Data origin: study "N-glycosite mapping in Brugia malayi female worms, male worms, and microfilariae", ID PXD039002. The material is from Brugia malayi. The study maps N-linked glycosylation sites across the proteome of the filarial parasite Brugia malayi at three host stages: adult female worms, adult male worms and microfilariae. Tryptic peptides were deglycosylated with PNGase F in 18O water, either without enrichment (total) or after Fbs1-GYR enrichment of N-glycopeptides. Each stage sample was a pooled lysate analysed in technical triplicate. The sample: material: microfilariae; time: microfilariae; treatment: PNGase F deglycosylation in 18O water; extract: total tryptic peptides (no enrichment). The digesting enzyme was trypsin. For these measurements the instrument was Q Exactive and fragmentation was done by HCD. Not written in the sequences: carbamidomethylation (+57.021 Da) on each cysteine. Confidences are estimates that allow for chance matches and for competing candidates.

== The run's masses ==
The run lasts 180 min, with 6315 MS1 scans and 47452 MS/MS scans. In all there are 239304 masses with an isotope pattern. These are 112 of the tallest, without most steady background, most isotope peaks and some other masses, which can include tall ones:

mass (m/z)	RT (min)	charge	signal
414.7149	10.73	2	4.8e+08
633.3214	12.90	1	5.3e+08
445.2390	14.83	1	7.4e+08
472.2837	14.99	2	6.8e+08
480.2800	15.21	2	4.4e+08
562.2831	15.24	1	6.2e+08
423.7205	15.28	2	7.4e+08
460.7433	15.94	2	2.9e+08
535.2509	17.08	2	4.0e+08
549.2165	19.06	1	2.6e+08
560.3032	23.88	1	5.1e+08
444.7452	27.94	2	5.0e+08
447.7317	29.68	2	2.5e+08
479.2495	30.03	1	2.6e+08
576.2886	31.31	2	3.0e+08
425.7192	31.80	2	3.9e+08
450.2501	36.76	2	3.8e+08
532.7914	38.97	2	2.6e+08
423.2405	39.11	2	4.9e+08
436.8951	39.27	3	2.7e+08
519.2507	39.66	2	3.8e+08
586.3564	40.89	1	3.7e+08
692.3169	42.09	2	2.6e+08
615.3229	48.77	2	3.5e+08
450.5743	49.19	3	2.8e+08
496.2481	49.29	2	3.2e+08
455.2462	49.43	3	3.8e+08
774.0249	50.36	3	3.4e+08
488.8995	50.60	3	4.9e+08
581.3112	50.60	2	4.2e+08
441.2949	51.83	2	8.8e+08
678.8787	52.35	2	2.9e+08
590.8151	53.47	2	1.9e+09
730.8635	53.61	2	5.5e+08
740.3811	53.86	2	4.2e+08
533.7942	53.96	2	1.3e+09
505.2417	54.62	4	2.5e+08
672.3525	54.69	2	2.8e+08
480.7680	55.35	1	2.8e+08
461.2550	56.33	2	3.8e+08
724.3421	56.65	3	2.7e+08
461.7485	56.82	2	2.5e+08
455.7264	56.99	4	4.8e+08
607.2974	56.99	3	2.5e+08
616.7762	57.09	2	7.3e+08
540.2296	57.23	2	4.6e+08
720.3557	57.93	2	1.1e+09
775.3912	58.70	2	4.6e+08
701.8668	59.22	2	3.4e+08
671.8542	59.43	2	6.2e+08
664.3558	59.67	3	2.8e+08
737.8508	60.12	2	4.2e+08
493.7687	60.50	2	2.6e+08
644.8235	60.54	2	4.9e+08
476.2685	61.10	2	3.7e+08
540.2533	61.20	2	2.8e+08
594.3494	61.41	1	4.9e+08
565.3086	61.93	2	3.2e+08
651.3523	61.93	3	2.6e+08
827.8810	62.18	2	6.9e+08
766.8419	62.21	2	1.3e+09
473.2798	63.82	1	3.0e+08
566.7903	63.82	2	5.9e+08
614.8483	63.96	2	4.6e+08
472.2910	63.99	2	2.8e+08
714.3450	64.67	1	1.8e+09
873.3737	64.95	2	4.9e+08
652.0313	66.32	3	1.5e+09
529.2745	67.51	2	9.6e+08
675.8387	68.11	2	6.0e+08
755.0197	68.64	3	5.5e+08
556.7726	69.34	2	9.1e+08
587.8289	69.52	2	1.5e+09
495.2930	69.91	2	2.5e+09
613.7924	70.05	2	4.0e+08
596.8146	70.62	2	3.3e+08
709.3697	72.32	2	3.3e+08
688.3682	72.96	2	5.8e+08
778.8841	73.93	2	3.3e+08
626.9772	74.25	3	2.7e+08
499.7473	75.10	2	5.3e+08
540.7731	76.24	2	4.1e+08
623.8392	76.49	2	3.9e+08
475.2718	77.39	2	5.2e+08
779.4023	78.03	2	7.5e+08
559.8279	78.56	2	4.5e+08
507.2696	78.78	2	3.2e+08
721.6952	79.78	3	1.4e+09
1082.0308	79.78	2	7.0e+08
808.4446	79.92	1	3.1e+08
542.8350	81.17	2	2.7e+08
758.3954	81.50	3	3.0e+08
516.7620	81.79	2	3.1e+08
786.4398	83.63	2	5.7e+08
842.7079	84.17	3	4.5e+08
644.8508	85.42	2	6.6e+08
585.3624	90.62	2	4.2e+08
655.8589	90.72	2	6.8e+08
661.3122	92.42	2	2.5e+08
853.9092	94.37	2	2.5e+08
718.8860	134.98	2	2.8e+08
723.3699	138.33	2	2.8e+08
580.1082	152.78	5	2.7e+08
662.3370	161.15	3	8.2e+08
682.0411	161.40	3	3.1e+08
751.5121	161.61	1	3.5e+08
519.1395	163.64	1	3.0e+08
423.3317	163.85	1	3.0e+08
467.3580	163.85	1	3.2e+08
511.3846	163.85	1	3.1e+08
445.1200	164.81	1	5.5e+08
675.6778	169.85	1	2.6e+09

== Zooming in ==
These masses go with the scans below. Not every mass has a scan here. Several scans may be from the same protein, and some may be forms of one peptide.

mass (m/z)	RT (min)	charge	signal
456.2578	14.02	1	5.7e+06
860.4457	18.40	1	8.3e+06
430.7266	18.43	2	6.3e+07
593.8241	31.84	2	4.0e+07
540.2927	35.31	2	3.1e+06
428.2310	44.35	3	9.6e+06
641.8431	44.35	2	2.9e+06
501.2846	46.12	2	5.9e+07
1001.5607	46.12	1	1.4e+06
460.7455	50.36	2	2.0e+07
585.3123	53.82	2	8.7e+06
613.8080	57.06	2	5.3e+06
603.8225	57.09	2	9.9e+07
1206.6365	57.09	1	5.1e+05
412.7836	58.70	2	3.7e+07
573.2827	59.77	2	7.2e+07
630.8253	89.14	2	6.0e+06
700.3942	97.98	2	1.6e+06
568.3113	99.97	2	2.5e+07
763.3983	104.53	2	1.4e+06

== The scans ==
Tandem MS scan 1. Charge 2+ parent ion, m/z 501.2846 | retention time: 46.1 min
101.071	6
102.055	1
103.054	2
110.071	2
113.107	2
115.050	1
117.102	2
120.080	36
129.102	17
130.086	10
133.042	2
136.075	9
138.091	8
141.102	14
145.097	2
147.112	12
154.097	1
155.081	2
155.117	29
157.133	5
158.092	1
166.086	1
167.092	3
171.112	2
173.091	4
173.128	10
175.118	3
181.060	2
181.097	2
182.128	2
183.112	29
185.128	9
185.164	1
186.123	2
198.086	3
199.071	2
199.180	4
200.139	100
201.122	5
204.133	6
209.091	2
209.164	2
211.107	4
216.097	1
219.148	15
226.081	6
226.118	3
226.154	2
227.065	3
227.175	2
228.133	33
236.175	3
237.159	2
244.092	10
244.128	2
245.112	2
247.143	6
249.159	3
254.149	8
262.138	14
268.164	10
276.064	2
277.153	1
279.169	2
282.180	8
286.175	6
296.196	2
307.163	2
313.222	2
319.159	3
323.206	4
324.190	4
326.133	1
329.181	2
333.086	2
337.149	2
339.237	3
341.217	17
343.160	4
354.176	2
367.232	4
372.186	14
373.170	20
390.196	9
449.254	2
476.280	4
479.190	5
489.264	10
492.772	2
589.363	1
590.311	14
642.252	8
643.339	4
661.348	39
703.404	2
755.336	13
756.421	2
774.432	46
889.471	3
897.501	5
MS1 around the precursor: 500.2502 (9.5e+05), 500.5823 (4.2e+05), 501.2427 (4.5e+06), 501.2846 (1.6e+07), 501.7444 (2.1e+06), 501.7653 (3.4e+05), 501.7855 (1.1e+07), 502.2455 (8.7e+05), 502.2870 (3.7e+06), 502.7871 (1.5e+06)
Interpreted peaks: 147.112 [y1], 262.138 [y2], 390.196 [y3], 489.264 [y4], 590.311 [y5], 661.348 [y6], 774.432 [y7], 228.133 [b2], 341.217 [b3], 129.102 [y1-H2O], 130.086 [y1-NH3], 244.128 [y2-H2O], 245.112 [y2-NH3], 372.186 [y3-H2O], 373.170 [y3-NH3], 643.339 [y6-H2O], 756.421 [y7-H2O], 211.107 [b2-NH3], 323.206 [b3-H2O], 324.190 [b3-NH3], 200.139 [a2], 313.222 [a3], 492.772 [parent-NH3²⁺], 145.097 [internal-AT-CO], 155.081 [internal-AT-H2O], 157.133 [internal-LA-CO], 173.091 [internal-AT], 173.128 [internal-TV-CO], 183.112 [internal-TV-H2O], 185.128 [internal-LA], 199.180 [internal-LL-CO], 201.122 [internal-TV], 216.097 [internal-QD-CO], 227.175 [internal-LL], 244.092 [internal-QD], 268.164 [internal-LAT-H2O], 286.175 [internal-LAT], 329.181 [internal-TVQ], 343.160 [internal-VQD], 101.071 [imm Q]
Peptide: NLLATVQDK
How sure: 99%
Likely also present: FVIYCDGK (2+), giving 204.133 [y2], 247.143 [b2], 319.159 [y3], 479.190 [y4], 642.252 [y5], 755.336 [y6]

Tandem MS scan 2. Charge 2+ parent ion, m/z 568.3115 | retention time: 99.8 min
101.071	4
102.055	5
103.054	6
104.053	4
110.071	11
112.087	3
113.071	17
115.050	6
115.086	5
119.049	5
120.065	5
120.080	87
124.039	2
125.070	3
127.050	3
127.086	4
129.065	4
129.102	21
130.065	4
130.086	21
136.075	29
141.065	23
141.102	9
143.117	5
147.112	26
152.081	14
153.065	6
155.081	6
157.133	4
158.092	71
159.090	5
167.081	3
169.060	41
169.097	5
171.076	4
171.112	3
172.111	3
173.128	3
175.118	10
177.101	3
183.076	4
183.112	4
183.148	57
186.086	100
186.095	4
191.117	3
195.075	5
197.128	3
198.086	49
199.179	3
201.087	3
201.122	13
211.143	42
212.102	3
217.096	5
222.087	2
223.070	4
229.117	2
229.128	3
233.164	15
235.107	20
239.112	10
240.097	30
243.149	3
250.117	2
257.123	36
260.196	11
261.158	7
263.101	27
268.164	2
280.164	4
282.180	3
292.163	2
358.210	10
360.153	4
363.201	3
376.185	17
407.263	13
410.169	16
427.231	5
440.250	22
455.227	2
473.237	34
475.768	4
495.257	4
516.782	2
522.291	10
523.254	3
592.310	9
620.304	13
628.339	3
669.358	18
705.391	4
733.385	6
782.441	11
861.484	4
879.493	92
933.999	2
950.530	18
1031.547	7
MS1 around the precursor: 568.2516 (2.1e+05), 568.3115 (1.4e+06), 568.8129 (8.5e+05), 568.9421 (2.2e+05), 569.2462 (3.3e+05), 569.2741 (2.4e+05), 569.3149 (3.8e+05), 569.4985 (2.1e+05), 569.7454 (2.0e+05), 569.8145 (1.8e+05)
Interpreted peaks: 147.112 [y1], 260.196 [y2], 407.263 [y3], 522.291 [y4], 669.358 [y5], 782.441 [y6], 879.493 [y7], 440.250 [y7²⁺], 950.530 [y8], 475.768 [y8²⁺], 186.086 [b2], 257.123 [b3], 129.102 [y1-H2O], 130.086 [y1-NH3], 861.484 [y7-H2O], 169.060 [b2-NH3], 239.112 [b3-H2O], 240.097 [b3-NH3], 158.092 [a2], 229.128 [a3], 141.102 [internal-AP-CO], 169.097 [internal-AP], 183.148 [internal-PL-CO], 211.143 [internal-PL], 233.164 [internal-LF-CO], 235.107 [internal-FD-CO], 261.158 [internal-LF], 263.101 [internal-FD], 282.180 [internal-APL], 358.210 [internal-PLF], 376.185 [internal-LFD], 410.169 [internal-FDF], 473.237 [internal-PLFD], 523.254 [internal-LFDF], 620.304 [internal-PLFDF], 733.385 [internal-PLFDFL], 120.080 [imm F]
Peptide: NAAPLFDFLK
How sure: 99%

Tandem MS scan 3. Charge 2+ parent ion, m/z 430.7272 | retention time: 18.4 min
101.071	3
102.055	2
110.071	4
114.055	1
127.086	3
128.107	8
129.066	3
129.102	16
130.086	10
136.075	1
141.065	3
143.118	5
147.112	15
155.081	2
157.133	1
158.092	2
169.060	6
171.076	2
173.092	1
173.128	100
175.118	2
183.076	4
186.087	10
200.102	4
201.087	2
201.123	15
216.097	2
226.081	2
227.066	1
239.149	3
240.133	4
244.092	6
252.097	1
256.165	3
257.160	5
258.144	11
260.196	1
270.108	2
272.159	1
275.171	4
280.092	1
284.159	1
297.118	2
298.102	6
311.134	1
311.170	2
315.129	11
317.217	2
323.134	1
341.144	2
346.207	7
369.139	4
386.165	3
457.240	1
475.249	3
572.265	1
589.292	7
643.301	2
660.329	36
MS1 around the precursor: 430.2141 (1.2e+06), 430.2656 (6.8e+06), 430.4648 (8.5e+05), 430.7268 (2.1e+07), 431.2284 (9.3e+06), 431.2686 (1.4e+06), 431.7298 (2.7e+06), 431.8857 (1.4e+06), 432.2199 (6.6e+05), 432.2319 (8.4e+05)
Interpreted peaks: 147.112 [y1], 275.171 [y2], 346.207 [y3], 475.249 [y4], 589.292 [y5], 660.329 [y6], 201.123 [b2], 272.159 [b3], 129.102 [y1-H2O], 130.086 [y1-NH3], 257.160 [y2-H2O], 258.144 [y2-NH3], 457.240 [y4-H2O], 572.265 [y5-NH3], 643.301 [y6-NH3], 173.128 [a2], 158.092 [internal-AN-CO], 173.092 [internal-EA-CO], 183.076 [internal-EA-H2O], 186.087 [internal-AN], 200.102 [internal-AQ], 201.087 [internal-EA], 216.097 [internal-NE-CO], 226.081 [internal-NE-H2O], 244.092 [internal-NE], 297.118 [internal-ANE-H2O], 315.129 [internal-ANE], 386.165 [internal-ANEA], 101.071 [imm Q], 102.055 [imm E]
Peptide: SLANEAQK
How sure: 99%

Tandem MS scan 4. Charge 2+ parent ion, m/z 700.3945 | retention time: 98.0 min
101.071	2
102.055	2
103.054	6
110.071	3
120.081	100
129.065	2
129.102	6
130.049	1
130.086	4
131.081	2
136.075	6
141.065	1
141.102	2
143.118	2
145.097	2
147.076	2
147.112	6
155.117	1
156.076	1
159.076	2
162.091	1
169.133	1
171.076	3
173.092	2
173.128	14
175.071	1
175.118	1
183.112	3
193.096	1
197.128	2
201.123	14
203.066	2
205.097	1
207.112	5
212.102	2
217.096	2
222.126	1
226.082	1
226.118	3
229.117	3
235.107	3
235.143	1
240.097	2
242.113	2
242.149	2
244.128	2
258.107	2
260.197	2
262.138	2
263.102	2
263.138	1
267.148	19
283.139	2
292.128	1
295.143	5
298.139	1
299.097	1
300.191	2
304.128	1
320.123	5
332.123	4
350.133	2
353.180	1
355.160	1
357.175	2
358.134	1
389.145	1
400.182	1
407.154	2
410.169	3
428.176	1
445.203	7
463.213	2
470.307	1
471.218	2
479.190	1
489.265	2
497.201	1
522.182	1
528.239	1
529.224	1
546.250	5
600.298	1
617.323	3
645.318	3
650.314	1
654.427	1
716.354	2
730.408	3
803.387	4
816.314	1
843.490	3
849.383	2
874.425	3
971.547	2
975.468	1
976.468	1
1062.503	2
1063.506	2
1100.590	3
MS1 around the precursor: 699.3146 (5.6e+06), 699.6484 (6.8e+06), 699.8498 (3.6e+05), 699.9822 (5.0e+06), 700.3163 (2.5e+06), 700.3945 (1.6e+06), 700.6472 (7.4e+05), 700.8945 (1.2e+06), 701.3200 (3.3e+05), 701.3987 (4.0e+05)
Interpreted peaks: 147.112 [y1], 260.197 [y2], 489.265 [y4], 617.323 [y5], 730.408 [y6], 843.490 [y7], 971.547 [y8], 1100.590 [y9], 201.123 [b2], 300.191 [b3], 129.102 [y1-H2O], 130.086 [y1-NH3], 600.298 [y5-NH3], 183.112 [b2-H2O], 173.128 [a2], 101.071 [imm Q], 102.055 [imm E]
Peptide: SLVEQLIQNDLK
How sure: 99%

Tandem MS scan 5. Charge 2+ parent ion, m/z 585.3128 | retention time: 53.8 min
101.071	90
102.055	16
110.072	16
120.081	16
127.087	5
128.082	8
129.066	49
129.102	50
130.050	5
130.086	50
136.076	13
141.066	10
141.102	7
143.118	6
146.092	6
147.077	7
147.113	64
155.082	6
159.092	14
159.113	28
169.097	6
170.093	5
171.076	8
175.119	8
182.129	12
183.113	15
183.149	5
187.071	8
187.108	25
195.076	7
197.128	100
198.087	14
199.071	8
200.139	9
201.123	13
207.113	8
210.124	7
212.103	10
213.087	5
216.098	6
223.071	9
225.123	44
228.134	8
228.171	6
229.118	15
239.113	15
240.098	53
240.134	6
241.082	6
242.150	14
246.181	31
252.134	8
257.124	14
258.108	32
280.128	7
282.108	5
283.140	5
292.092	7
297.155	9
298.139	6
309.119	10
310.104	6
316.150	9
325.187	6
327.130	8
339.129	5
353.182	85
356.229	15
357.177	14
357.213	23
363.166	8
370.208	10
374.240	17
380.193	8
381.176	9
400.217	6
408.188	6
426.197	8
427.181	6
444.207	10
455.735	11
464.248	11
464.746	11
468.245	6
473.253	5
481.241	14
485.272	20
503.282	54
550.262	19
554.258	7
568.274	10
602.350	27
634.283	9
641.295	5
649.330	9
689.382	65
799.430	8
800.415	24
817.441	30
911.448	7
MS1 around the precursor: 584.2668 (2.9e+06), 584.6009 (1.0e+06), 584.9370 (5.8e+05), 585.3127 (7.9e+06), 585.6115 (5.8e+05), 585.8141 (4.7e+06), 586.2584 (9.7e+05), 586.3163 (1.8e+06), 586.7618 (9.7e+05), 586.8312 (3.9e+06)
Interpreted peaks: 147.113 [y1], 246.181 [y2], 374.240 [y3], 503.282 [y4], 602.350 [y5], 689.382 [y6], 817.441 [y7], 473.253 [y8²⁺], 225.123 [b2], 353.182 [b3], 481.241 [b4], 568.274 [b5], 129.102 [y1-H2O], 130.086 [y1-NH3], 228.171 [y2-H2O], 356.229 [y3-H2O], 357.213 [y3-NH3], 485.272 [y4-H2O], 799.430 [y7-H2O], 800.415 [y7-NH3], 400.217 [y7-H2O²⁺], 464.248 [y8-H2O²⁺], 207.113 [b2-H2O], 550.262 [b5-H2O], 649.330 [b6-H2O], 197.128 [a2], 325.187 [a3], 159.113 [internal-SV-CO], 169.097 [internal-SV-H2O], 187.108 [internal-SV], 198.087 [internal-QS-H2O], 200.139 [internal-QV-CO], 201.123 [internal-VE-CO], 216.098 [internal-QS], 228.134 [internal-QV], 229.118 [internal-VE], 240.098 [internal-EQ-H2O], 242.150 [internal-LQ], 257.124 [internal-QQ], 258.108 [internal-EQ], 298.139 [internal-SVE-H2O], 316.150 [internal-SVE], 357.177 [internal-VEQ], 370.208 [internal-LQQ], 444.207 [internal-QSVE], 101.071 [imm Q], 102.055 [imm E], 464.746 [y8-H2O²⁺ isotope]
Peptide: (-17.03)-QLQQSVEQVK
How sure: 99%

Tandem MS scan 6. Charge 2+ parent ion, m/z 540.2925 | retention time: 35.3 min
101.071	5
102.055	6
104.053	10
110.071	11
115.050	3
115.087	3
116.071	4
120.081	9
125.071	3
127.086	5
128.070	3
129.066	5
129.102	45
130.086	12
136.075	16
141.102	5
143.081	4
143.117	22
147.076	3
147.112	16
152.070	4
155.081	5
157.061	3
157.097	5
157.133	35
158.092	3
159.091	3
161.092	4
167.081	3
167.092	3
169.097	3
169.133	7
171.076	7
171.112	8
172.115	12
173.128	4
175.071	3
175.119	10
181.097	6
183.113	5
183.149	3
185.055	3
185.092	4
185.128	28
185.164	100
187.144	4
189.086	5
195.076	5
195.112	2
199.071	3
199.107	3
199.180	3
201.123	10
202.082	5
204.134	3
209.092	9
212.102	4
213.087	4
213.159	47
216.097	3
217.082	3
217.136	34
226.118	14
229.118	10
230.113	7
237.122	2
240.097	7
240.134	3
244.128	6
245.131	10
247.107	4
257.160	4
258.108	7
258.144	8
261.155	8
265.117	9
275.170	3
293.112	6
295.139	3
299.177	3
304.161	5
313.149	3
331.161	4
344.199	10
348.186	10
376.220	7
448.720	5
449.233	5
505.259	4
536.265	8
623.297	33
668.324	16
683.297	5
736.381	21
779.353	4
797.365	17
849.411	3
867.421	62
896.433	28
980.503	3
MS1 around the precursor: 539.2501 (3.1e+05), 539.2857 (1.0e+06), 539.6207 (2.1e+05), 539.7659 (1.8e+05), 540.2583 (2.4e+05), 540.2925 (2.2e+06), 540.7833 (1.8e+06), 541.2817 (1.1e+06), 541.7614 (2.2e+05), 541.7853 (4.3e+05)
Interpreted peaks: 147.112 [y1], 261.155 [y2], 348.186 [y3], 449.233 [y4], 536.265 [y5], 623.297 [y6], 736.381 [y7], 867.421 [y8], 980.503 [y9], 213.159 [b2], 344.199 [b3], 129.102 [y1-H2O], 130.086 [y1-NH3], 244.128 [y2-NH3], 331.161 [y3-NH3], 849.411 [y8-H2O], 185.164 [a2], 104.053 [imm M]
Peptide: VIMISSTSNK
How sure: 99%

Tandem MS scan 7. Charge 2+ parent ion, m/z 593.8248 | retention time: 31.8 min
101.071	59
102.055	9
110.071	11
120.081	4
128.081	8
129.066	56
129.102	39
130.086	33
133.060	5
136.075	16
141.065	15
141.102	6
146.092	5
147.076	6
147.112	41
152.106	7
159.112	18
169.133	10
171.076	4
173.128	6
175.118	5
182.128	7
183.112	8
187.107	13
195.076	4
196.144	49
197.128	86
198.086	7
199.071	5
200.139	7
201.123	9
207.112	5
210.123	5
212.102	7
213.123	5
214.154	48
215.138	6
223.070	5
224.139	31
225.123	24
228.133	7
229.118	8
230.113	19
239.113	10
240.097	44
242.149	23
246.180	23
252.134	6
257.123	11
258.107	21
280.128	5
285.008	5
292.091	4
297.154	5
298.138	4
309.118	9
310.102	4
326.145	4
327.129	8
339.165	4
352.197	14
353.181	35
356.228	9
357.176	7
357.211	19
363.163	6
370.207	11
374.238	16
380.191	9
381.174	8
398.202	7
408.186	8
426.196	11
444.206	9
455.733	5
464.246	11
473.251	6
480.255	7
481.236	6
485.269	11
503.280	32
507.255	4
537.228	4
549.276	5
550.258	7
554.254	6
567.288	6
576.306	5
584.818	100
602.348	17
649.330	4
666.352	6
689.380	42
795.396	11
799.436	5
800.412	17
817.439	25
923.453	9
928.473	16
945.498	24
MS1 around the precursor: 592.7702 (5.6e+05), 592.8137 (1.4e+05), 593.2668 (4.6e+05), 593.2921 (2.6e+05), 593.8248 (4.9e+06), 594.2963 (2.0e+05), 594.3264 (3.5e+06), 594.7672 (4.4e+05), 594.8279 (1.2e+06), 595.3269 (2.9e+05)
Against scan 5, the neutral mass is about 17.02 Da heavier. The peaks in common include scan 5's y1, y2, y3, y4, y5, y6, y7 and y8²⁺. Moved by the same mass: that scan's b2 to 242.149, b3 to 370.207.
Interpreted peaks: 147.112 [y1], 246.180 [y2], 374.238 [y3], 503.280 [y4], 602.348 [y5], 689.380 [y6], 817.439 [y7], 945.498 [y8], 473.251 [y8²⁺], 242.149 [b2], 370.207 [b3], 129.102 [y1-H2O], 130.086 [y1-NH3], 356.228 [y3-H2O], 357.211 [y3-NH3], 485.269 [y4-H2O], 800.412 [y7-NH3], 928.473 [y8-NH3], 464.246 [y8-H2O²⁺], 224.139 [b2-H2O], 225.123 [b2-NH3], 352.197 [b3-H2O], 353.181 [b3-NH3], 480.255 [b4-H2O], 481.236 [b4-NH3], 567.288 [b5-H2O], 666.352 [b6-H2O], 795.396 [b7-H2O], 923.453 [b8-H2O], 101.071 [a1], 214.154 [a2], 584.818 [parent-H2O²⁺], 159.112 [internal-SV-CO], 187.107 [internal-SV], 200.139 [internal-QV-CO], 201.123 [internal-VE-CO], 228.133 [internal-QV], 229.118 [internal-VE], 230.113 [internal-EQ-CO], 240.097 [internal-EQ-H2O], 257.123 [internal-QQ], 258.107 [internal-EQ], 339.165 [internal-VEQ-H2O], 357.176 [internal-VEQ], 444.206 [internal-QSVE], 102.055 [imm E]
Peptide: QLQQSVEQVK
How sure: 99%

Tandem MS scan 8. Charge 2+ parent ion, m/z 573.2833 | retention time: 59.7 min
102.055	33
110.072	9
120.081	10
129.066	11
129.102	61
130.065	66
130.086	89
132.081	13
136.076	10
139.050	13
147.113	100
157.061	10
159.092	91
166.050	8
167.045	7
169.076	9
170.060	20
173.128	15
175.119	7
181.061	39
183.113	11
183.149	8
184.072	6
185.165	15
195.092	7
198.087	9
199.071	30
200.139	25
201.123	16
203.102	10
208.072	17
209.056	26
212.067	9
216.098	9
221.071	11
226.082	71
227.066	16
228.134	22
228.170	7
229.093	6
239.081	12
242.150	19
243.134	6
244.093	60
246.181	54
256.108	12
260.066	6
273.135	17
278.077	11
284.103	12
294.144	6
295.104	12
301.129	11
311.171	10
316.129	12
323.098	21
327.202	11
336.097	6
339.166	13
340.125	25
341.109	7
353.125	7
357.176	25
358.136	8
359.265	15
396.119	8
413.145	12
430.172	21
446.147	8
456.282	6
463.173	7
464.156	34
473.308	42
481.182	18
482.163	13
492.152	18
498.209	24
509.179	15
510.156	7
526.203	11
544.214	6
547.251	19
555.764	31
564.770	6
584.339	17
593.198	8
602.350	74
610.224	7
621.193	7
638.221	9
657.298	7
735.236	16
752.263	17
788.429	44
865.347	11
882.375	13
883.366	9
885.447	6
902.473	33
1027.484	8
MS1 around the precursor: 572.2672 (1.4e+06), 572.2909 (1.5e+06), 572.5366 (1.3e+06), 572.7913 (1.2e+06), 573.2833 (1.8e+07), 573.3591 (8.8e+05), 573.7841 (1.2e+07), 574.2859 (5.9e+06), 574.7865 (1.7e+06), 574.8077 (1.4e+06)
Interpreted peaks: 147.113 [y1], 246.181 [y2], 359.265 [y3], 473.308 [y4], 602.350 [y5], 788.429 [y6], 902.473 [y7], 244.093 [b2], 358.136 [b3], 544.214 [b4], 129.102 [y1-H2O], 130.086 [y1-NH3], 228.170 [y2-H2O], 456.282 [y4-NH3], 584.339 [y5-H2O], 885.447 [y7-NH3], 226.082 [b2-H2O], 227.066 [b2-NH3], 340.125 [b3-H2O], 341.109 [b3-NH3], 526.203 [b4-H2O], 882.375 [b7-H2O], 883.366 [b7-NH3], 102.055 [a1], 216.098 [a2], 564.770 [parent-NH3²⁺], 200.139 [internal-NL-CO], 228.134 [internal-NL], 229.093 [internal-NN], 273.135 [internal-NW-CO], 301.129 [internal-NW], 316.129 [internal-WE], 327.202 [internal-NLV], 339.166 [internal-ENL-H2O], 357.176 [internal-ENL], 430.172 [internal-NWE], 159.092 [imm W]
Peptide: ENNWENLVK
How sure: 99%

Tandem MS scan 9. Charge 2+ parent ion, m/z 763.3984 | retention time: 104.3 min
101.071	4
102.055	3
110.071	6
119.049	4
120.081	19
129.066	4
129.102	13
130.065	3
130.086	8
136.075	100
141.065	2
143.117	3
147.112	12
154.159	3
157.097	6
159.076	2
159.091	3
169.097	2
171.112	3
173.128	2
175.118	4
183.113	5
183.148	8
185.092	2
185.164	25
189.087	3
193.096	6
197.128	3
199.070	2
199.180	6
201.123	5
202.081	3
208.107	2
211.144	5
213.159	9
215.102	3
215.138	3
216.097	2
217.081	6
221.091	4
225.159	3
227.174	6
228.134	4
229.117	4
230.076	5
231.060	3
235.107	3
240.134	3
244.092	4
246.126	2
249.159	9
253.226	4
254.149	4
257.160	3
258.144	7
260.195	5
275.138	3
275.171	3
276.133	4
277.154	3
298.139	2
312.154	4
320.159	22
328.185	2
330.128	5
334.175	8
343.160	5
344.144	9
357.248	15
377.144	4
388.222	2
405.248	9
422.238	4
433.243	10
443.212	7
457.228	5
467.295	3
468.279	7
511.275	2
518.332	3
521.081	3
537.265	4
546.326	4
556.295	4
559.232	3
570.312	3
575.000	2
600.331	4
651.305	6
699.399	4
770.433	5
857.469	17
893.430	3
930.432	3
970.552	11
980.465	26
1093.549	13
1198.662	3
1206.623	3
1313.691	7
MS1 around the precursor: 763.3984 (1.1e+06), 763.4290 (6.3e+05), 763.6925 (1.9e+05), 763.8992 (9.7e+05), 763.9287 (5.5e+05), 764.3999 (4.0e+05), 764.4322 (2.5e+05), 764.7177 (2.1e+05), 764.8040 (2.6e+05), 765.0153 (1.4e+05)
Interpreted peaks: 147.112 [y1], 275.171 [y2], 422.238 [y3], 537.265 [y4], 651.305 [y5], 893.430 [y7], 980.465 [y8], 1093.549 [y9], 1206.623 [y10], 157.097 [b2], 320.159 [b3], 433.243 [b4], 546.326 [b5], 130.086 [y1-NH3], 257.160 [y2-H2O], 258.144 [y2-NH3], 857.469 [b8-H2O], 129.102 [a2], 405.248 [a4], 518.332 [a5], 173.128 [internal-IS-CO], 183.113 [internal-IS-H2O], 189.087 [internal-SE-CO], 193.096 [internal-GY-CO], 199.070 [internal-SE-H2O], 199.180 [internal-LI-CO], 201.123 [internal-IS], 202.081 [internal-ND-CO], 217.081 [internal-SE], 221.091 [internal-GY], 227.174 [internal-LI], 228.134 [internal-IN], 230.076 [internal-ND], 249.159 [internal-YL-CO], 276.133 [internal-FQ], 277.154 [internal-YL], 334.175 [internal-GYL], 343.160 [internal-IND], 377.144 [internal-NDF], 101.071 [imm Q], 102.055 [imm E], 120.081 [imm F], 136.075 [imm Y]
Peptide: VGYLISEINDFQK
How sure: 99%
Likely also present: LVDDLLSAVDQPLK (2+), giving 213.159 [b2], 260.195 [y2], 328.185 [b3], 357.248 [y3], 443.212 [b4], 556.295 [b5], 600.331 [y5], 699.399 [y6], 770.433 [y7], 970.552 [y9], 1198.662 [y11], 1313.691 [y12]

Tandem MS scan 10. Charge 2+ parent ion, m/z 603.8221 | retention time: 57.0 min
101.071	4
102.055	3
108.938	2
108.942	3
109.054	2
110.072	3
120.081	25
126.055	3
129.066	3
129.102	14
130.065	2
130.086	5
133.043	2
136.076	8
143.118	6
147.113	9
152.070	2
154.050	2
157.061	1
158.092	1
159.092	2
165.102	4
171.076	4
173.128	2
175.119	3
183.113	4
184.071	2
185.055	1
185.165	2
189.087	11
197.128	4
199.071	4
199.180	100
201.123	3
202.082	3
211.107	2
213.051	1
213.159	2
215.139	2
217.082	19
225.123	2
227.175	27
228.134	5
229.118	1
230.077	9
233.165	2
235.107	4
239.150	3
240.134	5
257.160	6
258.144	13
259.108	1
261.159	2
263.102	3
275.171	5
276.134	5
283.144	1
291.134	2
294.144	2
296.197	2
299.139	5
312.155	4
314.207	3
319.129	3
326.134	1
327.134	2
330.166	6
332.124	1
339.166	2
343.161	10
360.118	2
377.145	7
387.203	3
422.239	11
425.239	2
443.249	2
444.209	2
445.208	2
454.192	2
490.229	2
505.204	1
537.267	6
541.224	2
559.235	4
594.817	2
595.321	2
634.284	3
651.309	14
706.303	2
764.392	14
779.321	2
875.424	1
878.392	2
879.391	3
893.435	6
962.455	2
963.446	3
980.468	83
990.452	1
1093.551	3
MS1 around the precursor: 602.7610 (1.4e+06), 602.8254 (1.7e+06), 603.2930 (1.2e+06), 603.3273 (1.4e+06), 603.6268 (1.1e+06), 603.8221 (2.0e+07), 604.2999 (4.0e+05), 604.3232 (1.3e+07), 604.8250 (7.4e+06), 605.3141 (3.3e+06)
Relative to scan 9, the neutral mass is about 319.15 Da lighter. The peaks in common include that scan's y1, y2, y3, y4, y5, y7, y8 and y9. Shifted by that mass: scan 9's b5 to 227.175 (b2 here).
Interpreted peaks: 147.113 [y1], 275.171 [y2], 422.239 [y3], 537.267 [y4], 651.309 [y5], 764.392 [y6], 893.435 [y7], 980.468 [y8], 1093.551 [y9], 227.175 [b2], 314.207 [b3], 443.249 [b4], 129.102 [y1-H2O], 130.086 [y1-NH3], 257.160 [y2-H2O], 258.144 [y2-NH3], 634.284 [y5-NH3], 875.424 [y7-H2O], 962.455 [y8-H2O], 963.446 [y8-NH3], 296.197 [b3-H2O], 425.239 [b4-H2O], 199.180 [a2], 594.817 [parent-H2O²⁺], 173.128 [internal-IS-CO], 183.113 [internal-IS-H2O], 189.087 [internal-SE-CO], 199.071 [internal-SE-H2O], 201.123 [internal-IS], 202.082 [internal-ND-CO], 217.082 [internal-SE], 228.134 [internal-IN], 230.077 [internal-ND], 235.107 [internal-DF-CO], 263.102 [internal-DF], 276.134 [internal-FQ], 312.155 [internal-ISE-H2O], 330.166 [internal-ISE], 343.161 [internal-IND], 377.145 [internal-NDF], 444.209 [internal-SEIN], 490.229 [internal-INDF], 505.204 [internal-NDFQ], 101.071 [imm Q], 102.055 [imm E], 120.081 [imm F], 595.321 [parent-H2O²⁺ isotope]
Peptide: LISEINDFQK
How sure: 99%

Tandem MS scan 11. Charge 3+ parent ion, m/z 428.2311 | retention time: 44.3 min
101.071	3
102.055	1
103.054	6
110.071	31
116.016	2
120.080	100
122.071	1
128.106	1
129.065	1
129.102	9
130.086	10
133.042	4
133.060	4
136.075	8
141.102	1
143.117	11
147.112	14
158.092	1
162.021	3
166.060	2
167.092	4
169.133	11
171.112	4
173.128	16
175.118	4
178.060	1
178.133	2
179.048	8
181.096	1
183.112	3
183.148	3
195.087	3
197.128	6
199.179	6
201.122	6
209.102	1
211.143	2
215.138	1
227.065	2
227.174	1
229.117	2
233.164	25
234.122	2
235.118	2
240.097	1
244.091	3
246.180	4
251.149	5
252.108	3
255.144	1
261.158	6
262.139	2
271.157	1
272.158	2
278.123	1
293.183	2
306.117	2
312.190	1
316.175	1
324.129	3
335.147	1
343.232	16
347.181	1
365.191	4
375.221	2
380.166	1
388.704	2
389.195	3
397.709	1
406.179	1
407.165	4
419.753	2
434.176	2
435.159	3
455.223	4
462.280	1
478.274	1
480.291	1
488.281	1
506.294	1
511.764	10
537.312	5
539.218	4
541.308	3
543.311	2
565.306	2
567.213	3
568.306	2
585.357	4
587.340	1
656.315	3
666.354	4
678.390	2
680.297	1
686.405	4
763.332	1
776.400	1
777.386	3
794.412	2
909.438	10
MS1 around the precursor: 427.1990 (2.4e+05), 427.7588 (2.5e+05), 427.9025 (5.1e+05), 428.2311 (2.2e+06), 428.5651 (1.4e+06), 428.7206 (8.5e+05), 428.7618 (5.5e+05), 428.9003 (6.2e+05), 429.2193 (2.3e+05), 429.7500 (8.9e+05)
Interpreted peaks: 147.112 [y1], 246.180 [y2], 343.232 [y3], 480.291 [y4], 537.312 [y5], 666.354 [y6], 794.412 [y7], 397.709 [y7²⁺], 909.438 [y8], 455.223 [y8²⁺], 511.764 [y9²⁺], 568.306 [y10²⁺], 261.158 [b2], 129.102 [y1-H2O], 130.086 [y1-NH3], 462.280 [y4-H2O], 776.400 [y7-H2O], 777.386 [y7-NH3], 388.704 [y7-H2O²⁺], 389.195 [y7-NH3²⁺], 233.164 [a2], 167.092 [internal-GH-CO], 169.133 [internal-PV-CO], 195.087 [internal-GH], 197.128 [internal-PV], 199.179 [internal-LI-CO], 201.122 [internal-ID-CO], 227.174 [internal-LI], 229.117 [internal-ID], 235.118 [internal-HP], 244.091 [internal-DQ], 306.117 [internal-EGH-H2O], 324.129 [internal-EGH], 101.071 [imm Q], 102.055 [imm E], 110.071 [imm H], 120.080 [imm F]
Peptide: FLIDQEGHPVK
How sure: 99%

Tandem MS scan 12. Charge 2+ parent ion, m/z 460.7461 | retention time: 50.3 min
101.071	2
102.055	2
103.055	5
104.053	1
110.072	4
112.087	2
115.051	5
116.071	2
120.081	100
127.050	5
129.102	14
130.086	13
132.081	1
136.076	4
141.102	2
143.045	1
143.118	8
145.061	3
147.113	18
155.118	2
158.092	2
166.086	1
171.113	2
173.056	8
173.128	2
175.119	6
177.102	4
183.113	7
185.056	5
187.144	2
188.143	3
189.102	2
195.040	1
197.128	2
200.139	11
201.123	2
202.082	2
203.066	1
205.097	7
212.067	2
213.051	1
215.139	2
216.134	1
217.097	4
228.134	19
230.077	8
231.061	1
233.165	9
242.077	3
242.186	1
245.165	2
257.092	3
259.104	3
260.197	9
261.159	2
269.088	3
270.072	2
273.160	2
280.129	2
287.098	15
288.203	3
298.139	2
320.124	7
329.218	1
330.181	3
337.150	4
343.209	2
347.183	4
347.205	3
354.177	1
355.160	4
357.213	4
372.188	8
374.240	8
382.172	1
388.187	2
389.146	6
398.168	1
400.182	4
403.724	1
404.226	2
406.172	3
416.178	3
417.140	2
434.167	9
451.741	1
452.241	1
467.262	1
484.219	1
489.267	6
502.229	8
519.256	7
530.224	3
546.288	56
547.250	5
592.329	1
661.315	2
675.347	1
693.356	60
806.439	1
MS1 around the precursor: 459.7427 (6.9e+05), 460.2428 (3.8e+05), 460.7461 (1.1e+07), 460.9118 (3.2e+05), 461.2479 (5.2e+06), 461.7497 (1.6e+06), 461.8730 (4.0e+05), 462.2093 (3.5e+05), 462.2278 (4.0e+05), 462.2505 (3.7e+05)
Interpreted peaks: 147.113 [y1], 260.197 [y2], 374.240 [y3], 489.267 [y4], 546.288 [y5], 693.356 [y6], 347.183 [y6²⁺], 806.439 [y7], 403.724 [y7²⁺], 115.051 [b2], 228.134 [b3], 547.250 [b6], 129.102 [y1-H2O], 130.086 [y1-NH3], 242.186 [y2-H2O], 357.213 [y3-NH3], 675.347 [y6-H2O], 200.139 [a3], 519.256 [a6], 451.741 [parent-H2O²⁺], 143.118 [internal-GL-CO], 145.061 [internal-GD-CO], 171.113 [internal-GL], 173.056 [internal-GD], 177.102 [internal-FG-CO], 202.082 [internal-DN-CO], 205.097 [internal-FG], 230.077 [internal-DN], 233.165 [internal-LF-CO], 261.159 [internal-LF], 287.098 [internal-GDN], 320.124 [internal-FGD], 400.182 [internal-GDNI], 434.167 [internal-FGDN], 120.081 [imm F], 452.241 [parent-H2O²⁺ isotope]
Peptide: GGLFGDNIK
How sure: 99%

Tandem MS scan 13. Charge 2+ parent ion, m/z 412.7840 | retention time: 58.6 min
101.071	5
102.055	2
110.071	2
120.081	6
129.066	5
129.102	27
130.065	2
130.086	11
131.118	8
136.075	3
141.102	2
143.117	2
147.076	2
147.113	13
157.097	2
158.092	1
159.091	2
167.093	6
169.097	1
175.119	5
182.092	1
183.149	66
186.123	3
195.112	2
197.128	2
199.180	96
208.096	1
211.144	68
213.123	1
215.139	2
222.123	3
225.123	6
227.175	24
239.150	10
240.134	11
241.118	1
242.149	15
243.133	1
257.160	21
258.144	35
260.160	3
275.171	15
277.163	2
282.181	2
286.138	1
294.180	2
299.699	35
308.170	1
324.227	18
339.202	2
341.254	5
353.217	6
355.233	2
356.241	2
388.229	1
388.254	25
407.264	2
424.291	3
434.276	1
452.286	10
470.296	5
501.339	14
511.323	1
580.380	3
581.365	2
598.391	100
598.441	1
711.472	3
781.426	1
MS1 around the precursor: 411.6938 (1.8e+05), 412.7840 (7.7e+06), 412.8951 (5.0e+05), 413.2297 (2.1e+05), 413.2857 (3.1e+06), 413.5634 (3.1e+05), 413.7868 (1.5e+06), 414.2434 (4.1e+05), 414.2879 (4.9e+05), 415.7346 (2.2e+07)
Interpreted peaks: 147.113 [y1], 275.171 [y2], 388.254 [y3], 501.339 [y4], 598.391 [y5], 299.699 [y5²⁺], 711.472 [y6], 356.241 [y6²⁺], 227.175 [b2], 324.227 [b3], 129.102 [y1-H2O], 130.086 [y1-NH3], 257.160 [y2-H2O], 258.144 [y2-NH3], 581.365 [y5-NH3], 199.180 [a2], 183.149 [internal-LP-CO], 211.144 [internal-LP], 242.149 [internal-LQ], 355.233 [internal-LLQ], 452.286 [internal-PLLQ], 101.071 [imm Q]
Peptide: ILPLLQK
How sure: 99%

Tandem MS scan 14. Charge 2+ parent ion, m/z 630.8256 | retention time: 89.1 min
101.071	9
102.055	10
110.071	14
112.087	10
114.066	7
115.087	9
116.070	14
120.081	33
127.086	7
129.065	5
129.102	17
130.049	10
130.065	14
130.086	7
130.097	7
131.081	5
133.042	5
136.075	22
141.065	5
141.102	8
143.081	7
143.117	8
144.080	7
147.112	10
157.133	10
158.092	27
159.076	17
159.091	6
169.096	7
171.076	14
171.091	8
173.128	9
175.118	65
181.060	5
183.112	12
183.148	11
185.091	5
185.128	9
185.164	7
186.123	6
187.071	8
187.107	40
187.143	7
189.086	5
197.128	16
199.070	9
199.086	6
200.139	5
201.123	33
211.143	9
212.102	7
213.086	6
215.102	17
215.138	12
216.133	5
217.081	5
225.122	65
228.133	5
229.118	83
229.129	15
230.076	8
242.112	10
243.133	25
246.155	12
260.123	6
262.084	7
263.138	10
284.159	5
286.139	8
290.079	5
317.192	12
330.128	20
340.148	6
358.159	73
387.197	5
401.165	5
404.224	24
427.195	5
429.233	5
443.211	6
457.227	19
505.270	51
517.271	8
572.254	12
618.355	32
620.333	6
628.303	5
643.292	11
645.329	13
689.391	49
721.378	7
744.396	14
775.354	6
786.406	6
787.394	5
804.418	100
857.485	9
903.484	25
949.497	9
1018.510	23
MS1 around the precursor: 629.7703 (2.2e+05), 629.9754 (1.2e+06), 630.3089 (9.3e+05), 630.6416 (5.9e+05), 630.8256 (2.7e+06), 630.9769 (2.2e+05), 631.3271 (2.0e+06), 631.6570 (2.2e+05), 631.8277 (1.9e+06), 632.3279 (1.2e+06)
Interpreted peaks: 175.118 [y1], 246.155 [y2], 317.192 [y3], 404.224 [y4], 505.270 [y5], 618.355 [y6], 689.391 [y7], 804.418 [y8], 903.484 [y9], 1018.510 [y10], 130.049 [b1], 243.133 [b2], 358.159 [b3], 457.227 [b4], 572.254 [b5], 643.292 [b6], 158.092 [y1-NH3], 229.129 [y2-NH3], 387.197 [y4-NH3], 786.406 [y8-H2O], 787.394 [y8-NH3], 225.122 [b2-H2O], 340.148 [b3-H2O], 102.055 [a1], 215.138 [a2], 429.233 [a4], 115.087 [internal-AA-CO], 131.081 [internal-SA-CO], 141.065 [internal-SA-H2O], 143.081 [internal-AA], 157.133 [internal-AL-CO], 159.076 [internal-SA], 171.076 [internal-TS-H2O], 185.128 [internal-AL], 187.071 [internal-DA], 187.107 [internal-DV-CO], 189.086 [internal-TS], 201.123 [internal-ID-CO], 215.102 [internal-DV], 229.118 [internal-ID], 242.112 [internal-TSA-H2O], 260.123 [internal-TSA], 286.139 [internal-VDA], 330.128 [internal-DVD], 401.165 [internal-DVDA], 443.211 [internal-IDVD], 112.087 [imm R-NH3]
Peptide: (+42.01)-SIDVDALTSAAR
How sure: 99%

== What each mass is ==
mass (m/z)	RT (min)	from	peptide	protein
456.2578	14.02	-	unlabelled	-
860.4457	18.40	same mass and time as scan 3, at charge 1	SLANEAQK	Bm7382, isoform b (A0A1I9G0R5)
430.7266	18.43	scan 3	SLANEAQK	Bm7382, isoform b (A0A1I9G0R5)
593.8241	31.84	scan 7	QLQQSVEQVK	Bm7382, isoform b (A0A1I9G0R5)
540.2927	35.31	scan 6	VIMISSTSNK	bm-cdd-1
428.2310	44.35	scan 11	FLIDQEGHPVK	Glutathione peroxidase (A0A4E9FJY0)
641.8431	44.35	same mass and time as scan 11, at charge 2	FLIDQEGHPVK	Glutathione peroxidase (A0A4E9FJY0)
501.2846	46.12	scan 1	NLLATVQDK	Bm7382, isoform b (A0A1I9G0R5)
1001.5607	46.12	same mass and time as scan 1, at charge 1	NLLATVQDK	Bm7382, isoform b (A0A1I9G0R5)
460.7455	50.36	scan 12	GGLFGDNIK	Glutathione peroxidase (A0A4E9FJY0)
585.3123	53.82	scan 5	(-17.03)-QLQQSVEQVK	Bm7382, isoform b (A0A1I9G0R5)
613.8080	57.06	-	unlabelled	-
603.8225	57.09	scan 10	LISEINDFQK	Bm7382, isoform b (A0A1I9G0R5)
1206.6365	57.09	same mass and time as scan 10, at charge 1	LISEINDFQK	Bm7382, isoform b (A0A1I9G0R5)
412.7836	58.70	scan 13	ILPLLQK	Bm7382, isoform b (A0A1I9G0R5)
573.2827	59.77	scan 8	ENNWENLVK	Bm7382, isoform b (A0A1I9G0R5)
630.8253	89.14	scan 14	(+42.01)-SIDVDALTSAAR	bm-cdd-1
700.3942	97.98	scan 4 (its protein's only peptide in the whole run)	SLVEQLIQNDLK	Bm8388 (A0A0H5S0N3) (rests on one peptide)
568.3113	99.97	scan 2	NAAPLFDFLK	Glutathione peroxidase (A0A4E9FJY0)
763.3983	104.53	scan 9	VGYLISEINDFQK	Bm7382, isoform b (A0A1I9G0R5)

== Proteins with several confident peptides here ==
- Scans 1, 3, 5, 7, 8, 9, 10 and 13: 7 peptides of Bm7382, isoform b (Bm7382, A0A1I9G0R5). These scans cover residues 44-62, 68-75, 81-93, 106-114 and 125-131 of its 158 residues.
- Scans 2, 11 and 12: 3 peptides of Glutathione peroxidase (Bm5237, A0A4E9FJY0). These scans cover residues 126-135, 139-147 and 153-163 of its 184 residues.
- Scans 6 and 14: 2 peptides of Cytidine deaminase (bm-cdd-1, A0A1S0QI98). These scans cover residues 2-13 and 103-112 of its 133 residues.